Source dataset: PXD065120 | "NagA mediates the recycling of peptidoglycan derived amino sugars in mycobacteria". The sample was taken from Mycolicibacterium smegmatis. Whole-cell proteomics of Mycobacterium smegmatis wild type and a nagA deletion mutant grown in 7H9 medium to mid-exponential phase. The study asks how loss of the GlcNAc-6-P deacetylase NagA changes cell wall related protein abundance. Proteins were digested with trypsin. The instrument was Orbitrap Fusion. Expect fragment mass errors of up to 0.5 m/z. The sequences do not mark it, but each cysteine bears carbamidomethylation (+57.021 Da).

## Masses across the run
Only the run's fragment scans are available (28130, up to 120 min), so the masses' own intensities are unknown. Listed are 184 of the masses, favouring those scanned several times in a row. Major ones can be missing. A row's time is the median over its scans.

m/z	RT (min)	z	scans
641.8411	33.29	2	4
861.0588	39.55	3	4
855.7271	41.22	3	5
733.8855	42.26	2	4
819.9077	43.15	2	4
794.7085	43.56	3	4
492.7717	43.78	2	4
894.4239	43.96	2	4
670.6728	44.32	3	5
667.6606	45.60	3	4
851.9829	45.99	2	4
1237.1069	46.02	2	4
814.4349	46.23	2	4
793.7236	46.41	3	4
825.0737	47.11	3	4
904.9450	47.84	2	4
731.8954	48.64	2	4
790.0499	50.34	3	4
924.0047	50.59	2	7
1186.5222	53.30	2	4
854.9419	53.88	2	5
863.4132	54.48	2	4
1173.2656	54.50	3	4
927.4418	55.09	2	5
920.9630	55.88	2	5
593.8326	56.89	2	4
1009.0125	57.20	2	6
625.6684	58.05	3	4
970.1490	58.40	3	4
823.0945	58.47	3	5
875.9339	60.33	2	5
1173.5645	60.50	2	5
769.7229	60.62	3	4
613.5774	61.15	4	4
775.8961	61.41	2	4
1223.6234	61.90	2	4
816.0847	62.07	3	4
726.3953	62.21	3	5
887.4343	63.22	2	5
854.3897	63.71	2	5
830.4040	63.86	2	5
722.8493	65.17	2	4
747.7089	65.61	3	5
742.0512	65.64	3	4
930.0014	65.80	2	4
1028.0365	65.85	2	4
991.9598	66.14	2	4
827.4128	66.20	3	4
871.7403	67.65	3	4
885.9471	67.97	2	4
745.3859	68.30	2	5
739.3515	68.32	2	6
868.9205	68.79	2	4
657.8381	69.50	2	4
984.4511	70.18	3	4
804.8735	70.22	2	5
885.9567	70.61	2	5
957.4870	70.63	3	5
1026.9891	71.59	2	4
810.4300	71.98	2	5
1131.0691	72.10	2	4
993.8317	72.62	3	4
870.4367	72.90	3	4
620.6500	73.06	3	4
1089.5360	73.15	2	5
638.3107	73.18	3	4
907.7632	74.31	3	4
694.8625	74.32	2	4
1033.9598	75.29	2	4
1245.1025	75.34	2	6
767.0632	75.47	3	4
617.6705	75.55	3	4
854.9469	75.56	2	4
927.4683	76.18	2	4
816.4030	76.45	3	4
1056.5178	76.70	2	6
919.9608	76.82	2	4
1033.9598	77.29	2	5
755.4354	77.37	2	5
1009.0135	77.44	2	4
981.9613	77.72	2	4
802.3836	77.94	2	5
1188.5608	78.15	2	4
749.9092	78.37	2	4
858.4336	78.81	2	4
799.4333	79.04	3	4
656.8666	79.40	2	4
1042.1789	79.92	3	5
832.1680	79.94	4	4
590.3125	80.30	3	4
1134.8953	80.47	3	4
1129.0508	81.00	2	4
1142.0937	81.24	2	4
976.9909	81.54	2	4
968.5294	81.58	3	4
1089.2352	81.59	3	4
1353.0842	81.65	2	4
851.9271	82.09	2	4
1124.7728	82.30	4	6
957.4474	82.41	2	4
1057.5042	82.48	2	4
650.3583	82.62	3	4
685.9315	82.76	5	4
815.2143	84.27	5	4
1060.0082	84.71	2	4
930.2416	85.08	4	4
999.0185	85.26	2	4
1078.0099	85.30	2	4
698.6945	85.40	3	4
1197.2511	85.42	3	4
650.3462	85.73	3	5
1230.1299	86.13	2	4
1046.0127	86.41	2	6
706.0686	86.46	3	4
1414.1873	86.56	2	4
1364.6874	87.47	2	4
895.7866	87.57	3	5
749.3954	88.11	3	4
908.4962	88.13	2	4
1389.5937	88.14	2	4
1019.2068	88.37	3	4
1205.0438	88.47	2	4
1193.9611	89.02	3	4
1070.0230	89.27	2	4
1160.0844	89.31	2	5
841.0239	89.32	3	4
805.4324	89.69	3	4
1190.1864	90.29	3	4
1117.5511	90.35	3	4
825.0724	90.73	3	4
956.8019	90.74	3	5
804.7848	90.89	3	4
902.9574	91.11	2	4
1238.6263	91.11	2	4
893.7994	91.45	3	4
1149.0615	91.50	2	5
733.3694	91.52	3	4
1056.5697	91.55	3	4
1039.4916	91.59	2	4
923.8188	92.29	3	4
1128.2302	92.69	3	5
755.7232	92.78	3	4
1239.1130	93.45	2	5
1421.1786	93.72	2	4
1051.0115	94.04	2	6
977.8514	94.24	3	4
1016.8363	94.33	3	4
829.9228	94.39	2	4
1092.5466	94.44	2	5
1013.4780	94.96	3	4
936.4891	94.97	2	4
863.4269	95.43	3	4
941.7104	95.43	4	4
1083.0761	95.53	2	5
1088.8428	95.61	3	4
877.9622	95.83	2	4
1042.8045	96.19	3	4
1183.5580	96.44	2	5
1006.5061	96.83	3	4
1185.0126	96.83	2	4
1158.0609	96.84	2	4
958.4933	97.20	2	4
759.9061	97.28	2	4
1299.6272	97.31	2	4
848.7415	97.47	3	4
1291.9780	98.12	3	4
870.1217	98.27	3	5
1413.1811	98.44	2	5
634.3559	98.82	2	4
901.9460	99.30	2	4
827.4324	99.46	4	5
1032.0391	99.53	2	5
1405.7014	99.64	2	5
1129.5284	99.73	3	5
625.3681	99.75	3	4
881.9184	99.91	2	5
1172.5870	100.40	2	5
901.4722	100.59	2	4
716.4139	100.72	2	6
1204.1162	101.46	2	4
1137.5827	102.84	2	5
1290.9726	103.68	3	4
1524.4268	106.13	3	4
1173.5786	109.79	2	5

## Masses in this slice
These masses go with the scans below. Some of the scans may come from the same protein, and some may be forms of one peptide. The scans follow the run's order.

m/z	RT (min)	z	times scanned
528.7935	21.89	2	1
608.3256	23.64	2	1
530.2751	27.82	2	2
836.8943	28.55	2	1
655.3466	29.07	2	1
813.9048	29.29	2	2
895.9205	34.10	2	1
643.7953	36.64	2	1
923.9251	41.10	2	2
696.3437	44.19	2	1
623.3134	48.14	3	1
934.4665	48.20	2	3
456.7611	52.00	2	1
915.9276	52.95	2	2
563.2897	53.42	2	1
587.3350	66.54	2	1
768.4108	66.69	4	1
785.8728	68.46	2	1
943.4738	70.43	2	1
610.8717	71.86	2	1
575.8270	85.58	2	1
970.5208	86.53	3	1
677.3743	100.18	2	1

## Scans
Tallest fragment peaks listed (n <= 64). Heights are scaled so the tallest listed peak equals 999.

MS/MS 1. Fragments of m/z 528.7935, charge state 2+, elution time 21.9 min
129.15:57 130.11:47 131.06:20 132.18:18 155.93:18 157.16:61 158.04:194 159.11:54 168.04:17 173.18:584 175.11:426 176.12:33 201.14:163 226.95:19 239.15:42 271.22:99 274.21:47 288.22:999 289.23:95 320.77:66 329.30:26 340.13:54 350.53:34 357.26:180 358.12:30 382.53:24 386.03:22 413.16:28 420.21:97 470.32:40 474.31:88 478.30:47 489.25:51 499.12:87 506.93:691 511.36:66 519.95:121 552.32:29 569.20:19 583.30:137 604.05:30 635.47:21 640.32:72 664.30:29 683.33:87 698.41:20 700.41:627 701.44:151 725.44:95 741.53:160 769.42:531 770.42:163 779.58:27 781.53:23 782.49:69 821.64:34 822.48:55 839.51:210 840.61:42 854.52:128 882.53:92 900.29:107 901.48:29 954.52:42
Peptide call: TVRPEGELR (very high)
Source protein: MaoC-like dehydratase (MSMEI_6572, I7FVN2)
Peak identities: y1 175.11, y2 288.22, y4 474.31, y6 700.41, y8++ 478.30, b2 201.14, b3 357.26, b5 583.30, b6 640.32, b7 769.42, b8 882.53, y1-H2O 157.16, y1-NH3 158.04, y2-NH3 271.22, y6-NH3 683.33, y7-NH3 839.51, b3-NH3 340.13, a2 173.18, a3 329.30, a8 854.52, parent-H2O++ 519.95, b3 M+1 358.12, y6 M+1 701.44, b7 M+1 770.42, y7-NH3 M+1 840.61

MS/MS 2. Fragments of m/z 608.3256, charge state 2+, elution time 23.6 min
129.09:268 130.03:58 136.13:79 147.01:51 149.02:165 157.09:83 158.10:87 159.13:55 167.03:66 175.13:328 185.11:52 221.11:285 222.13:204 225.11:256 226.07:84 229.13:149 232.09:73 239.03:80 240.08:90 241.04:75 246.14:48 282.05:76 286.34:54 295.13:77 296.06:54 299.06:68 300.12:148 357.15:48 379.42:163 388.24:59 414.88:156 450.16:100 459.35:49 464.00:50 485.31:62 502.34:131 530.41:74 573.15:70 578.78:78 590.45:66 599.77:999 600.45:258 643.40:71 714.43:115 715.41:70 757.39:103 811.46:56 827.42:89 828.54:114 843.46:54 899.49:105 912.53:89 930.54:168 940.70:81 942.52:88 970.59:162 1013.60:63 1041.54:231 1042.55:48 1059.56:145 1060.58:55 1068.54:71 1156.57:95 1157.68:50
Peptide call: RESEALAAAAAR (very high)
Source protein: Small ribosomal subunit protein uS5 (rpsE, A0QSG6)
Peak identities: y1 175.13, y2 246.14, y4 388.24, y5 459.35, y7 643.40, y8 714.43, y9 843.46, y10 930.54, y11 1059.56, b4 502.34, b5 573.15, b7 757.39, b7++ 379.42, b8 828.54, b8++ 414.88, b9 899.49, b10 970.59, b11 1041.54, y1-H2O 157.09, y1-NH3 158.10, y2-NH3 229.13, y3-NH3 300.12, y10-H2O 912.53, b4-NH3 485.31, b8-NH3 811.46, a1 129.09, a10 942.52, a11 1013.60, parent-H2O++ 599.77, y8 M+1 715.41, y11 M+1 1060.58

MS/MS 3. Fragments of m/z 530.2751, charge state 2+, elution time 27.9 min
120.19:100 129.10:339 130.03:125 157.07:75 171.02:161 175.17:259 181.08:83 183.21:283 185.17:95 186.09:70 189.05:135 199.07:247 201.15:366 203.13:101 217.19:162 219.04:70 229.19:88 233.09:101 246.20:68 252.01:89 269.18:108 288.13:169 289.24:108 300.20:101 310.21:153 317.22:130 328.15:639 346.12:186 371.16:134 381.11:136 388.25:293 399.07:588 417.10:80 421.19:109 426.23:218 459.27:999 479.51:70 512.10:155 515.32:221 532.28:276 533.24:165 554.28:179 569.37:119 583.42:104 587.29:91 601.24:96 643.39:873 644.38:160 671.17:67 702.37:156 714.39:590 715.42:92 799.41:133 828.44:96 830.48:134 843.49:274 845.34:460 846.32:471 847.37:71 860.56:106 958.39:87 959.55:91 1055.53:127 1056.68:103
Compared with scan 2, the neutral mass is about 156.10 Da lighter. Shared peaks include that scan's y1, y2, y4, y5, y7, y8 and y9. Moved by the same mass: scan 2's b4 to 346.12 (b3 here), b5 to 417.10 (b4 here), b7 to 601.24 (b6 here).
Peptide call: ESEALAAAAAR (very high)
Source protein: Small ribosomal subunit protein uS5 (rpsE, A0QSG6)
Peak identities: y1 175.17, y2 246.20, y3 317.22, y4 388.25, y5 459.27, y7 643.39, y8 714.39, y9 843.49, b2 217.19, b3 346.12, b4 417.10, b6 601.24, y1-H2O 157.07, y3-NH3 300.20, b2-H2O 199.07, b3-H2O 328.15, b4-H2O 399.07, a2 189.05, y7 M+1 644.38, y8 M+1 715.42

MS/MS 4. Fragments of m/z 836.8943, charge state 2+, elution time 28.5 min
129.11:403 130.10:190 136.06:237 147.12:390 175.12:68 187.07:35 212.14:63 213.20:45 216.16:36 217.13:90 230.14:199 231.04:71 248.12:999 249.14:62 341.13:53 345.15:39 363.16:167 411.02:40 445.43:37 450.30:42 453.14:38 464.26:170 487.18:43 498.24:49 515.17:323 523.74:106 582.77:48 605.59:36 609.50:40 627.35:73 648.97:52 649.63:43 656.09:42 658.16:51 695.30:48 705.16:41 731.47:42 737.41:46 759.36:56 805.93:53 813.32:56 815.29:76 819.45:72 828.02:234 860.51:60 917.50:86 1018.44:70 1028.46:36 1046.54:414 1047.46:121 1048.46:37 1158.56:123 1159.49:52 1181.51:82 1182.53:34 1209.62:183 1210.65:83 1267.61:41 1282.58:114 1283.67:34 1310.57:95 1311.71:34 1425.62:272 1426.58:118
Peptide call: AGTERPFTGEYTDTK (very high)
Source protein: peptide-methionine (R)-S-oxide reductase (MSMEI_2715, I7FK99)
Peak identities: y1 147.12, y2 248.12, y3 363.16, y4 464.26, y5 627.35, y7 813.32, y10 1158.56, b2 129.11, b3 230.14, b5 515.17, b7 759.36, b8 860.51, b9 917.50, b10 1046.54, b10++ 523.74, b11 1209.62, b12 1310.57, b13 1425.62, y3-H2O 345.15, b3-H2O 212.14, b4-H2O 341.13, b5-NH3 498.24, b10-H2O 1028.46, a7 731.47, a11 1181.51, a12 1282.58, parent-H2O++ 828.02, Y immonium 136.06, b10 M+1 1047.46, y10 M+1 1159.49, b11 M+1 1210.65, b12 M+1 1311.71, b13 M+1 1426.58

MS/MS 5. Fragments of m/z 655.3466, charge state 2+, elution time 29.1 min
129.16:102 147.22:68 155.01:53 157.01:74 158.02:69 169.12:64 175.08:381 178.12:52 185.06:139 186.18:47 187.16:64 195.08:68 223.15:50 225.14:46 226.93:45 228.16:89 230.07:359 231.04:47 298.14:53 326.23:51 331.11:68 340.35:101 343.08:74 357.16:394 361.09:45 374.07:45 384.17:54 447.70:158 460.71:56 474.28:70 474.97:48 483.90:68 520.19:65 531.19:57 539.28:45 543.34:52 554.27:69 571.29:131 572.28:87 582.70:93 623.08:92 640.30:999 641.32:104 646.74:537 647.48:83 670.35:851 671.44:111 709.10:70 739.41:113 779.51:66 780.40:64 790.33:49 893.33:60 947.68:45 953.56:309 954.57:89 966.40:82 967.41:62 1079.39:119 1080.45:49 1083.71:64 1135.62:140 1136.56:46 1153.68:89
Peptide call: RAEPADVPGIER (very high)
Source protein: Acetyltransferase (MSMEG_0187, A0QNW6)
Peak identities: y1 175.08, y4 474.28, y5 571.29, y6 670.35, y9 953.56, y11 1153.68, b2 228.16, b3 357.16, b6 640.30, b7 739.41, b9 893.33, b9++ 447.70, b11 1135.62, y5-NH3 554.27, a1 129.16, parent-H2O++ 646.74, b6 M+1 641.32, y6 M+1 671.44, y9 M+1 954.57

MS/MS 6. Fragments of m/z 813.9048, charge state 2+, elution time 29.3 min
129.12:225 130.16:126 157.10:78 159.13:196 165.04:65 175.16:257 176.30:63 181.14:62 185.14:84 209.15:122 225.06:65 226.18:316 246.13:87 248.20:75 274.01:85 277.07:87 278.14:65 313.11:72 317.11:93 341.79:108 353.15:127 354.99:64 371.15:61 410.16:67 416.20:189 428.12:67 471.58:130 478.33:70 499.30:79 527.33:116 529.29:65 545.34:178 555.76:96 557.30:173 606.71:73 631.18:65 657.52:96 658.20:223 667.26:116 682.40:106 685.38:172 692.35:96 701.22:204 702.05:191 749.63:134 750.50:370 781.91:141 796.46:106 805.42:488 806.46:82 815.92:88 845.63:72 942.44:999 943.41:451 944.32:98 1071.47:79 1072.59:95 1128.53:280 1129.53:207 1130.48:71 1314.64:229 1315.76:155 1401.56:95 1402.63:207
Peptide call: KPSWGEPYHEVAAR (very high)
Source protein: Phosphoglycerate mutase (MSMEI_0944, I7G4H8)
Peak identities: y1 175.16, y2 246.13, y3 317.11, y4 416.20, y5 545.34, y6 682.40, y7 845.63, y8 942.44, y9 1071.47, y10 1128.53, y11 1314.64, y12 1401.56, b2 226.18, b3 313.11, b4 499.30, b6 685.38, y1-H2O 157.10, y10-H2O++ 555.76, y12-H2O++ 692.35, b2-NH3 209.15, b6-H2O 667.26, y5-H2O or y9-H2O++ 527.33, W immonium 159.13, y8 M+1 943.41, y10 M+1 1129.53, y11 M+1 1315.76

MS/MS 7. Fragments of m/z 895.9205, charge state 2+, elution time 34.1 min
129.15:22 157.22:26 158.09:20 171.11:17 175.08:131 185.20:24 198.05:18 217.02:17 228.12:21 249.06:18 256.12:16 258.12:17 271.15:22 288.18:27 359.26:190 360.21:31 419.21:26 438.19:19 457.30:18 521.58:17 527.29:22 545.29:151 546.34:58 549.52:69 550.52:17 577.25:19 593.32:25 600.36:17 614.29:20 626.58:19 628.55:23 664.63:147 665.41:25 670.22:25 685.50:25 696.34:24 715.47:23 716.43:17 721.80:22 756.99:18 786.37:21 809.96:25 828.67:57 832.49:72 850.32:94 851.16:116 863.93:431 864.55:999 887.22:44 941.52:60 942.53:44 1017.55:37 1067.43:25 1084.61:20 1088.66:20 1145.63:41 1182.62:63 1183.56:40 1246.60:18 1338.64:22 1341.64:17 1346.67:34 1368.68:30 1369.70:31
Peptide call: M(ox)NSDTERPALDADAIR (very high)
Source protein: biotin--[biotin carboxyl-carrier protein] ligase (birA, I7G4Z9)
Peak identities: y1 175.08, y2 288.18, y3 359.26, y5 545.29, y9 941.52, y10++ 549.52, y12++ 664.63, y13++ 721.80, b7 850.32, b11 1246.60, y2-NH3 271.15, y5-H2O 527.29, y3 M+1 360.21, y5 M+1 546.34, y9 M+1 942.53

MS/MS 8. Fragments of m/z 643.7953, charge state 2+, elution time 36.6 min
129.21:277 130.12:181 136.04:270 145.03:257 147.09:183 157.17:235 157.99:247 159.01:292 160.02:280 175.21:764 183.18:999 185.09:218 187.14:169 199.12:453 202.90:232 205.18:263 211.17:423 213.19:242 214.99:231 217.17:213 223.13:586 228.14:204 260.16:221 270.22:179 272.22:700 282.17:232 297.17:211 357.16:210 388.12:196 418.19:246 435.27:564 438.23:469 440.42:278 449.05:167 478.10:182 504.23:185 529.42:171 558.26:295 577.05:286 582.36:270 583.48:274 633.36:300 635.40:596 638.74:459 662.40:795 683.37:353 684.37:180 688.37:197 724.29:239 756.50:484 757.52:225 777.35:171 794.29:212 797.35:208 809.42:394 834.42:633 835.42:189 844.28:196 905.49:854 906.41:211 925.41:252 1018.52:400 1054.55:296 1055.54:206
Peptide call: MTENQTFYPR (very high)
Source protein: Acetyltransferase (MSMEG_0187, A0QNW6)
Peak identities: y1 175.21, y2 272.22, y3 435.27, y4 582.36, y5 683.37, y7 925.41, y8 1054.55, y1-H2O 157.17, b6-NH3 688.37, b7-H2O 834.42, a2 205.18, Y immonium 136.04, y5 M+1 684.37, y8 M+1 1055.54

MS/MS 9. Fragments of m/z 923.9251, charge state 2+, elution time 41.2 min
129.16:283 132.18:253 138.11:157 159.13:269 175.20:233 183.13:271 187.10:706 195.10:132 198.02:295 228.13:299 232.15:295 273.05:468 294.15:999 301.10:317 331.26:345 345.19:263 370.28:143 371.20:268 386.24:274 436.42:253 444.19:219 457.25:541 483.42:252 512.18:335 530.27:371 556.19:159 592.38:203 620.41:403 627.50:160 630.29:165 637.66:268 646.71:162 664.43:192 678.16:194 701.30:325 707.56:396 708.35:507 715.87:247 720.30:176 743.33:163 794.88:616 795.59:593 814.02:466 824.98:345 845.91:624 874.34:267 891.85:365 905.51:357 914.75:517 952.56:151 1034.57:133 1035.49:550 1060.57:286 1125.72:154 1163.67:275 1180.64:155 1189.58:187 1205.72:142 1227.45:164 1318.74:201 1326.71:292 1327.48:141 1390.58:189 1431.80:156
Peptide call: VGHYYQM(ox)EDTYLVGR (very high)
Source protein: MaoC-like dehydratase (MSMEI_6572, I7FVN2)
Peak identities: y1 175.20, y2 232.15, y3 331.26, y4 444.19, y6 708.35, y8 952.56, y10 1227.45, y11 1390.58, y13++ 845.91, y14++ 874.34, b3 294.15, b4 457.25, b5 620.41, a2 129.16, a5 592.38, a6 720.30, parent-H2O++ 914.75

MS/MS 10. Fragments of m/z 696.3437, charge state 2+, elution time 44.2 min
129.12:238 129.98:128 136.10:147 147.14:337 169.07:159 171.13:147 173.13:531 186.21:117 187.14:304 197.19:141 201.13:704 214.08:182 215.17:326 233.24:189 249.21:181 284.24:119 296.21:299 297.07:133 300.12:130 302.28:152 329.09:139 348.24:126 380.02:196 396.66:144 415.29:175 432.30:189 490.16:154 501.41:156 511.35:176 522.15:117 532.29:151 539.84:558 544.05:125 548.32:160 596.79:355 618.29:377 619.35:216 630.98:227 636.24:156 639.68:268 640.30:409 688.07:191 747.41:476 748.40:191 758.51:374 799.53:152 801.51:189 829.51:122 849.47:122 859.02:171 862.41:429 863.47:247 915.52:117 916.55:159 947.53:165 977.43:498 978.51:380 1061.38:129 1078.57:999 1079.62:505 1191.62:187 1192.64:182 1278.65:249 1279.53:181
Peptide call: LSLTDDEWREK (very high)
Source protein: peptide-methionine (R)-S-oxide reductase (MSMEI_2715, I7FK99)
Peak identities: y1 147.14, y3 432.30, y4 618.29, y5 747.41, y6 862.41, y7 977.43, y8 1078.57, y8++ 539.84, y9 1191.62, y10 1278.65, b2 201.13, b4 415.29, y1-H2O 129.12, b3-H2O 296.21, a2 173.13, y5 M+1 748.40, y6 M+1 863.47, y7 M+1 978.51, y8 M+1 1079.62, y10 M+1 1279.53

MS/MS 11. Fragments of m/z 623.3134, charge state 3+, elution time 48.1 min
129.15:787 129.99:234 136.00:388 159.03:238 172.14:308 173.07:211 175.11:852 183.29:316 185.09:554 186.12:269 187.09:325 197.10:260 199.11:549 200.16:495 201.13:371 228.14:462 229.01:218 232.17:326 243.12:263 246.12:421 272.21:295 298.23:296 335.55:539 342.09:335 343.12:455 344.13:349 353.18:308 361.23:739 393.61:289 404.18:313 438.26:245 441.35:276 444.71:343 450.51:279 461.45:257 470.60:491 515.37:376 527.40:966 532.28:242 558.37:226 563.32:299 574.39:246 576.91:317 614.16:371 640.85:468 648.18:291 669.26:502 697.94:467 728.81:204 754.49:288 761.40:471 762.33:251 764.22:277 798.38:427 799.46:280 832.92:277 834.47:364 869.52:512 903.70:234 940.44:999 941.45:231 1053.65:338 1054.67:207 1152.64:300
Peptide call: SGTDINGAVLAAEHQTAGR (very high)
Source protein: biotin--[biotin carboxyl-carrier protein] ligase (birA, I7G4Z9)
Peak identities: y1 175.11, y2 232.17, y4 404.18, y5 532.28, y6 669.26, y7 798.38, y8 869.52, y9 940.44, y9++ 470.60, y10 1053.65, y10++ 527.40, y11 1152.64, y11++ 576.91, y13++ 640.85, y14++ 697.94, y15++ 754.49, b3 246.12, b4 361.23, b3-H2O 228.14, b4-H2O 343.12, y7 M+1 799.46, y9 M+1 941.45, y10 M+1 1054.67

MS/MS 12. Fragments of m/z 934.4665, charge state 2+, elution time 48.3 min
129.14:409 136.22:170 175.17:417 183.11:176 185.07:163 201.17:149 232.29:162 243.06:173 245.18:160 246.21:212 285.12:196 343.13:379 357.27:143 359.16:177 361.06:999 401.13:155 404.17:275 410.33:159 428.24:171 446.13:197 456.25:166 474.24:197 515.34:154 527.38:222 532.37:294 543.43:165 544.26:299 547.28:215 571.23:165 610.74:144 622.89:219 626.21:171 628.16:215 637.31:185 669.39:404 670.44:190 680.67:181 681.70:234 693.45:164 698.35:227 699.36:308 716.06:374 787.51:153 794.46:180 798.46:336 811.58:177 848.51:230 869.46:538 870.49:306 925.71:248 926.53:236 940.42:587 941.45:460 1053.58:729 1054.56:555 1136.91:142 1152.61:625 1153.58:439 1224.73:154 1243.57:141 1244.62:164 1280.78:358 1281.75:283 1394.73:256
Same neutral mass as scan 11, at another charge and at about the same time. Recurring here: scan 11's y5, y6, y7, y8, y9, y10, y10++ and y11.
Peptide call: SGTDINGAVLAAEHQTAGR (very high)
Source protein: biotin--[biotin carboxyl-carrier protein] ligase (birA, I7G4Z9)
Peak identities: y1 175.17, y2 232.29, y4 404.17, y5 532.37, y6 669.39, y7 798.46, y8 869.46, y9 940.42, y10 1053.58, y10++ 527.38, y11 1152.61, y13 1280.78, y14 1394.73, b3 246.21, b4 361.06, b5 474.24, y3-H2O 285.12, y5-NH3 515.34, b4-H2O 343.13, b5-H2O 456.25, b6-NH3 571.23, b8-H2O 698.35, b8-NH3 699.36, parent-H2O++ 925.71, y6 M+1 670.44, y8 M+1 870.49, y10 M+1 1054.56, y11 M+1 1153.58, y13 M+1 1281.75

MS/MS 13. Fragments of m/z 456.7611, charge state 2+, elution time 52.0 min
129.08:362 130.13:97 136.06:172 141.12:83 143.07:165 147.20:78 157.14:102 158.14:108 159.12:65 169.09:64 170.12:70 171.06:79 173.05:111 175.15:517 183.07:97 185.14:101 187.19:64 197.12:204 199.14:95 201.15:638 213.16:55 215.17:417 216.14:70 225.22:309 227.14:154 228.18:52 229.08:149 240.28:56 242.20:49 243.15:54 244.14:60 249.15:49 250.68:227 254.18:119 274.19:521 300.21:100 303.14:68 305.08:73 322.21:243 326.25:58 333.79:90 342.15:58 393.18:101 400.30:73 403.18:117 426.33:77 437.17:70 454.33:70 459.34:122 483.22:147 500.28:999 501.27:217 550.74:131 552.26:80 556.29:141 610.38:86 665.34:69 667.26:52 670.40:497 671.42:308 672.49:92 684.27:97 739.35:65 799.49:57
Peptide call: ELGLPEVR (very high)
Source protein: Acetyltransferase (MSMEG_0187, A0QNW6)
Peak identities: y1 175.15, y2 274.19, y3 403.18, y4 500.28, y4++ 250.68, y6 670.40, b2 243.15, b3 300.21, y1-H2O 157.14, y1-NH3 158.14, y4-NH3 483.22, b2-H2O 225.22, a2 215.17, y4 M+1 501.27

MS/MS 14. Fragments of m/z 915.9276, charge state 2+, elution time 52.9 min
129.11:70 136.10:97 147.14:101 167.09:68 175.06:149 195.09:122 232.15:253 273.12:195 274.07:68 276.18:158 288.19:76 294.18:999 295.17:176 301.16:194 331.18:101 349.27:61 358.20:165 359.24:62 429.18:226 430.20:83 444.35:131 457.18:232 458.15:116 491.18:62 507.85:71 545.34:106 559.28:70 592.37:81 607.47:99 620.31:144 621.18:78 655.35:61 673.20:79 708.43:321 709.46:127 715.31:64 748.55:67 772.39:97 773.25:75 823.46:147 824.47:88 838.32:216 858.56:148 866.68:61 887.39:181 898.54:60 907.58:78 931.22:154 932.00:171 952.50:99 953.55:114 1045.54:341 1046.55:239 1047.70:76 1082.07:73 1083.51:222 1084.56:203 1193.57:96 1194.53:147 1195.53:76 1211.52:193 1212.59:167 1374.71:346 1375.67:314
Compared with scan 9, this peptide measures about 16.00 Da lighter. Recurring here: that scan's b4, b5, y1, y2, y3, y4, y6 and y8. Moved by the same mass, divided by the ion's charge: that scan's y10 to 1211.52, y11 to 1374.71, y14++ to 866.68.
Peptide call: VGHYYQMEDTYLVGR (very high)
Source protein: MaoC-like dehydratase (MSMEI_6572, I7FVN2)
Peak identities: y1 175.06, y2 232.15, y3 331.18, y4 444.35, y5 607.47, y6 708.43, y7 823.46, y8 952.50, y9 1083.51, y10 1211.52, y11 1374.71, y14++ 866.68, b3 294.18, b4 457.18, b5 620.31, b6 748.55, y10-H2O 1193.57, y10-NH3 1194.53, b3-H2O 276.18, a2 129.11, a4 429.18, a5 592.37, Y immonium 136.10, b5 M+1 621.18, y6 M+1 709.46, y7 M+1 824.47, y10-NH3 M+1 1195.53, y10 M+1 1212.59, y11 M+1 1375.67

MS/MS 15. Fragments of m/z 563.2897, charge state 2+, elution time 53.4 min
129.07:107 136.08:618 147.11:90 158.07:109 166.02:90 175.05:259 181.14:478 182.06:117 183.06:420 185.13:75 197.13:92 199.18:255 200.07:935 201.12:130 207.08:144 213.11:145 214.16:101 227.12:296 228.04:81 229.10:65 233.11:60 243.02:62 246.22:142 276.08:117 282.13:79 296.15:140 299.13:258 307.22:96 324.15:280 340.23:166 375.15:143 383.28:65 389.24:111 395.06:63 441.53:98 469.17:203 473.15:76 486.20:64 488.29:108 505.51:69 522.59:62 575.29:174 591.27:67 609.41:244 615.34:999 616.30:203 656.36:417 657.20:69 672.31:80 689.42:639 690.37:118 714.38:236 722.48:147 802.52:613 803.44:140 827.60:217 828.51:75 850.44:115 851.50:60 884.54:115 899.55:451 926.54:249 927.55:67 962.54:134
Peptide call: YCINSISLR (very high)
Source protein: peptide-methionine (R)-S-oxide reductase (MSMEI_2715, I7FK99)
Peak identities: y1 175.05, y3 375.15, y4 488.29, y5 575.29, y6 689.42, y7 802.52, y8 962.54, b2 324.15, y1-NH3 158.07, a2 296.15, y6 M+1 690.37, y7 M+1 803.44

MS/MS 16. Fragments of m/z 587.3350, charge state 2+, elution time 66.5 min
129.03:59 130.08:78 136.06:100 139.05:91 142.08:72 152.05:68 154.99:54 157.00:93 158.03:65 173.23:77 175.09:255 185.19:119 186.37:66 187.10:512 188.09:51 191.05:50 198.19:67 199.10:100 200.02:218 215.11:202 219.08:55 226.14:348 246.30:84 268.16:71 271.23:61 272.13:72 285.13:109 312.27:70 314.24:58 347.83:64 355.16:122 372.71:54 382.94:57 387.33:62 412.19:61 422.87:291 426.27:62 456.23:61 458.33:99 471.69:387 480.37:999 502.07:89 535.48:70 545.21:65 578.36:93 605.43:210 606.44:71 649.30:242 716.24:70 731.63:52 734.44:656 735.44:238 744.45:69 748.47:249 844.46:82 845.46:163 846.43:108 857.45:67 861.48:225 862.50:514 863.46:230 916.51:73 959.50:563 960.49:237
Peptide call: LTPQEFAVLR (very high)
Source protein: peptide-methionine (R)-S-oxide reductase (MSMEI_2715, I7FK99)
Peak identities: y1 175.09, y3 387.33, y4 458.33, y5 605.43, y6 734.44, y7 862.50, y8 959.50, y8++ 480.37, b2 215.11, b3 312.27, y2-NH3 271.23, y7-H2O 844.46, y7-NH3 845.46, y7-H2O++ 422.87, a2 187.10, a4 412.19, parent-H2O++ 578.36, y5 M+1 606.44, y6 M+1 735.44, y7-NH3 M+1 846.43, y7 M+1 863.46, y8 M+1 960.49

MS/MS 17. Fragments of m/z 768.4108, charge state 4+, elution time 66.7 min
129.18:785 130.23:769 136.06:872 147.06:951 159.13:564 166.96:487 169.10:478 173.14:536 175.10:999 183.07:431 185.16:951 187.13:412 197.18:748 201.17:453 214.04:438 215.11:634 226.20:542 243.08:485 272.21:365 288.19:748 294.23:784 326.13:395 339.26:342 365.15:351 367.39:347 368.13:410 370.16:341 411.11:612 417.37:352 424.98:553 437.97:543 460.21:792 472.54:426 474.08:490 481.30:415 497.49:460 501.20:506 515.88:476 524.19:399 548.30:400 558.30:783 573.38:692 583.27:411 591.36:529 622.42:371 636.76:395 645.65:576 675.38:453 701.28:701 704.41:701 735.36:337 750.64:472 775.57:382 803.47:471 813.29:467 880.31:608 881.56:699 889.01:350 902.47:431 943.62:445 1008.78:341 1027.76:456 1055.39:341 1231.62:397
Peptide call: DKGHSPLLVACDLQRPGAVNQLQIVGER (high)
Source protein: Signal recognition particle protein (ffh, A0QV32)
Peak identities: y1 175.10, y4 460.21, y5 573.38, y6 701.28, b7 735.36, b8++ 424.98

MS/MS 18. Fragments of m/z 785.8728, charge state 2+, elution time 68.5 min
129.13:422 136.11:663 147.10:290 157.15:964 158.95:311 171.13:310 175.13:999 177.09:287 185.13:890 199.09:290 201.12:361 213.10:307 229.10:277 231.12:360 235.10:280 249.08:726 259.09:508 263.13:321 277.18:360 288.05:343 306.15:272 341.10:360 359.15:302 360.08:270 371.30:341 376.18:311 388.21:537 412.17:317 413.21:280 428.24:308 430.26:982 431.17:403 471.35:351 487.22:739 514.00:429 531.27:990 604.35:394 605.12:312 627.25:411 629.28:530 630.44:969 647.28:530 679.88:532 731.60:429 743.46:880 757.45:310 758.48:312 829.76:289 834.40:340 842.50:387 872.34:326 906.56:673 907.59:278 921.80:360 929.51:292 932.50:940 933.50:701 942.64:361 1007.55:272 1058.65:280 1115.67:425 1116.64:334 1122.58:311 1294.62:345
Peptide call: EFGDDTYLVTPTGR (very high)
Source protein: AMP-binding enzyme (MSMEG_3468, A0QXY3)
Peak identities: y1 175.13, y4 430.26, y5 531.27, y6 630.44, y7 743.46, y8 906.56, y9 1007.55, y10 1122.58, y12 1294.62, b2 277.18, y1-H2O 157.15, b2-H2O 259.09, b6-H2O 647.28, a2 249.08, a3 306.15, Y immonium 136.11, y8 M+1 907.59

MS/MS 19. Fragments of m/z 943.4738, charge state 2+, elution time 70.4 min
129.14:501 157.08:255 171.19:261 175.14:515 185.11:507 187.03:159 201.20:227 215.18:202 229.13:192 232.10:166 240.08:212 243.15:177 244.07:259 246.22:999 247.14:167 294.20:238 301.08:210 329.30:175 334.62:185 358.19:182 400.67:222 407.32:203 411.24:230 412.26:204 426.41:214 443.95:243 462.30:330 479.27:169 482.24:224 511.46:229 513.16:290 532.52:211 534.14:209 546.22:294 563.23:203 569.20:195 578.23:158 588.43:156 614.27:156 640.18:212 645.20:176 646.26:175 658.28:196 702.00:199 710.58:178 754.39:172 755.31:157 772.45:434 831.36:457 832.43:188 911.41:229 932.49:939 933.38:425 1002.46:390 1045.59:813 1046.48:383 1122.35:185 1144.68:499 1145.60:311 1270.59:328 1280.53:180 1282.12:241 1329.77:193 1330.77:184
Peptide call: IAEQDGQVITWVQGDAR (very high)
Source protein: Methyltransferase type 11 (MSMEI_4029, I7G4F7)
Peak identities: y1 175.14, y2 246.22, y5 546.22, y7 831.36, y8 932.49, y9 1045.59, y10 1144.68, y12 1329.77, b2 185.11, b6 614.27, y2-NH3 229.13, a2 or y1-H2O 157.08, y7 M+1 832.43, y8 M+1 933.38, y9 M+1 1046.48, y10 M+1 1145.60, y12 M+1 1330.77

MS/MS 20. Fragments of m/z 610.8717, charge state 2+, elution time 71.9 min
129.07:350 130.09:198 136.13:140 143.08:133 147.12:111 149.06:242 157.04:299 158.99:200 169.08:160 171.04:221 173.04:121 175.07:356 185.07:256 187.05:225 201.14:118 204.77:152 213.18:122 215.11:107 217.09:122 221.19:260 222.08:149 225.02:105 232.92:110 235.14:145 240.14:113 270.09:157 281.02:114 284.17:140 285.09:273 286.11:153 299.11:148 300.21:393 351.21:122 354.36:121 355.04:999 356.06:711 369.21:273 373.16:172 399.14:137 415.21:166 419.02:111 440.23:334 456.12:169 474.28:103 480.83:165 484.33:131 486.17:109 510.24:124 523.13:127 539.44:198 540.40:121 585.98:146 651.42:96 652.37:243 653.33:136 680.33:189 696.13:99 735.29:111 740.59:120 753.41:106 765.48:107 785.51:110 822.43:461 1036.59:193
Peptide call: LADVGILVAPPR (very high)
Source protein: AMP-binding enzyme (MSMEG_3468, A0QXY3)
Peak identities: y1 175.07, y3 369.21, y4 440.23, y5 539.44, y6 652.37, y7 765.48, y8 822.43, y10 1036.59, b2 185.07, b3 300.21, b4 399.14, b5 456.12, y3-H2O 351.21, y1-H2O or a2 157.04, y6 M+1 653.33

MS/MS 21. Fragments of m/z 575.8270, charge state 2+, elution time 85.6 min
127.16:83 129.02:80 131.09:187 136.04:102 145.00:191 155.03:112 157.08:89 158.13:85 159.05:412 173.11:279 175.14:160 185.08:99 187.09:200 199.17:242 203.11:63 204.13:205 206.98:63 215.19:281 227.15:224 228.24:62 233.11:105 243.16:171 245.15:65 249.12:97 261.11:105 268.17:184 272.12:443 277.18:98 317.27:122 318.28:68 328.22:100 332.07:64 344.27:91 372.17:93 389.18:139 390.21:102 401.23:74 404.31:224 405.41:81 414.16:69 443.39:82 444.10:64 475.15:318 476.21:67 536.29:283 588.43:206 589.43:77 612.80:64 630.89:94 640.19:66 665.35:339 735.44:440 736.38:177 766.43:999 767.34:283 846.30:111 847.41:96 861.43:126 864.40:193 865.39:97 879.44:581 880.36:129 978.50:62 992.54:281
Peptide call: SALLTEFLTR (very high)
Source protein: biotin--[biotin carboxyl-carrier protein] ligase (birA, I7G4Z9)
Peak identities: y1 175.14, y3 389.18, y4 536.29, y5 665.35, y6 766.43, y7 879.44, y8 992.54, b2 159.05, b3 272.12, y1-H2O 157.08, y3-NH3 372.17, y7-H2O 861.43, a2 131.09, y6 M+1 767.34, y7 M+1 880.36

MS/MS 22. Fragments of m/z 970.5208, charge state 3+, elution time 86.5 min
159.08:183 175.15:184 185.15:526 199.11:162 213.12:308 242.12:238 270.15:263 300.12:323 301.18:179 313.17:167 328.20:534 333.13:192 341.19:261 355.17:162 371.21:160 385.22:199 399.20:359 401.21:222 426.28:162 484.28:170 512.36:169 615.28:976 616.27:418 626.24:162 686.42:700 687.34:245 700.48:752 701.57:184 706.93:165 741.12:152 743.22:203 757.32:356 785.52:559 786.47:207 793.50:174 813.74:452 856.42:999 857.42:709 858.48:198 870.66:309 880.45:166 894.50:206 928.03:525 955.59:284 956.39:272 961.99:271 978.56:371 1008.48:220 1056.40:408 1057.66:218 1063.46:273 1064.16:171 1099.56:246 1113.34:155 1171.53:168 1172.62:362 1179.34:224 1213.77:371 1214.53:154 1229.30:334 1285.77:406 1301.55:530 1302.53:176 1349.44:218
Peptide call: LVGALVNEVHDDHLLLDTVAVAPGTQGR (very high)
Source protein: Acetyltransferase (MSMEG_0187, A0QNW6)
Peak identities: y1 175.15, y6 615.28, y7 686.42, y8 785.52, y9 856.42, y10 955.59, y11 1056.40, y12 1171.53, y19++ 1008.48, y20++ 1057.66, y22++ 1179.34, y26++ 1349.44, b2 213.12, b3 270.15, b4 341.19, b13++ 700.48, b14++ 757.32, b15++ 813.74, b20++ 1063.46, a2 185.15, a3 242.12, a4 313.17, a5 426.28, y6 M+1 616.27, y7 M+1 687.34, y8 M+1 786.47, y9 M+1 857.42

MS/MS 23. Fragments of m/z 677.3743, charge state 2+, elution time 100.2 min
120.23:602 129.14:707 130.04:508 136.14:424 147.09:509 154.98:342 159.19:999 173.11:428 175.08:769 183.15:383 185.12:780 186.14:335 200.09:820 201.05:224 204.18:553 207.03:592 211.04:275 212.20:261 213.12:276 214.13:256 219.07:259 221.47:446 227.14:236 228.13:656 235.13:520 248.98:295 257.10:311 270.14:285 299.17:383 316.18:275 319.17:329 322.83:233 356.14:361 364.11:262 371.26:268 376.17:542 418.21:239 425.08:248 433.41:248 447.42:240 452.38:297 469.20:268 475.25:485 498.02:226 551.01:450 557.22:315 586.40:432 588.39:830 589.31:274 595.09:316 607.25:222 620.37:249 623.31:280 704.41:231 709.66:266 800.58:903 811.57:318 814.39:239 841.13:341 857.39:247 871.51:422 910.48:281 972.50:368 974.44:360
Peptide call: FSFTALVIVGDGK (very high)
Source protein: Small ribosomal subunit protein uS5 (rpsE, A0QSG6)
Peak identities: y1 147.09, y2 204.18, y3 319.17, y4 376.17, y5 475.25, y6 588.39, y8 800.58, y9 871.51, y10 972.50, b2 235.13, y1-H2O 129.14, b3-H2O 364.11, a2 207.03, y6 M+1 589.31

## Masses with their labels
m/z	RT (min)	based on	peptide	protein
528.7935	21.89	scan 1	TVRPEGELR	MaoC-like dehydratase (I7FVN2)
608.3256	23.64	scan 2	RESEALAAAAAR	rpsE
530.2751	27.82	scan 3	ESEALAAAAAR	rpsE
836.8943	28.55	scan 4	AGTERPFTGEYTDTK	peptide-methionine (R)-S-oxide reductase (I7FK99)
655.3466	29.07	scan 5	RAEPADVPGIER	Acetyltransferase (A0QNW6)
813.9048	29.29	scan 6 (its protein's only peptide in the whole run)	KPSWGEPYHEVAAR	Phosphoglycerate mutase (I7G4H8) (rests on one peptide)
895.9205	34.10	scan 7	M(ox)NSDTERPALDADAIR	birA
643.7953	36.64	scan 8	MTENQTFYPR	Acetyltransferase (A0QNW6)
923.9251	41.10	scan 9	VGHYYQM(ox)EDTYLVGR	MaoC-like dehydratase (I7FVN2)
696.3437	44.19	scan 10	LSLTDDEWREK	peptide-methionine (R)-S-oxide reductase (I7FK99)
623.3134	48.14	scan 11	SGTDINGAVLAAEHQTAGR	birA
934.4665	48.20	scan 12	SGTDINGAVLAAEHQTAGR	birA
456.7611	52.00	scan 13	ELGLPEVR	Acetyltransferase (A0QNW6)
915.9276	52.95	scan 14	VGHYYQMEDTYLVGR	MaoC-like dehydratase (I7FVN2)
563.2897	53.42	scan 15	YCINSISLR	peptide-methionine (R)-S-oxide reductase (I7FK99)
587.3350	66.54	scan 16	LTPQEFAVLR	peptide-methionine (R)-S-oxide reductase (I7FK99)
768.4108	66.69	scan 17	DKGHSPLLVACDLQRPGAVNQLQIVGER	ffh
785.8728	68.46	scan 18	EFGDDTYLVTPTGR	AMP-binding enzyme (A0QXY3)
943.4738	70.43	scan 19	IAEQDGQVITWVQGDAR	Methyltransferase type 11 (I7G4F7)
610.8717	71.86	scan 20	LADVGILVAPPR	AMP-binding enzyme (A0QXY3)
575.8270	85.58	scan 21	SALLTEFLTR	birA
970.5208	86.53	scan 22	LVGALVNEVHDDHLLLDTVAVAPGTQGR	Acetyltransferase (A0QNW6)
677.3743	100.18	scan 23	FSFTALVIVGDGK	rpsE

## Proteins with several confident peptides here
- Scans 1, 9 and 14: 2 peptides of MaoC-like dehydratase (MSMEI_6572, I7FVN2). These scans cover residues 14-28 and 185-193 of its 342 residues.
- Scans 2, 3 and 23: 3 peptides of Small ribosomal subunit protein uS5 (rpsE, A0QSG6). These scans cover residues 56-68 and 199-210 of its 214 residues.
- Scans 4, 10, 15 and 16: 4 peptides of peptide-methionine (R)-S-oxide reductase (MSMEI_2715, I7FK99). These scans cover residues 8-28, 30-44 and 124-132 of its 137 residues.
- Scans 5, 8, 13 and 22: 4 peptides of Acetyltransferase (MSMEG_0187, A0QNW6). These scans cover residues 14-25, 67-94, 110-117 and 124-133 of its 158 residues.
- Scans 7, 11, 12 and 21: 3 peptides of biotin--[biotin carboxyl-carrier protein] ligase (birA, I7G4Z9). These scans cover residues 1-16, 48-66 and 183-192 of its 270 residues.
- Scans 18 and 20: 2 peptides of AMP-binding enzyme (MSMEG_3468, A0QXY3). These scans cover residues 18-31 and 101-112 of its 518 residues.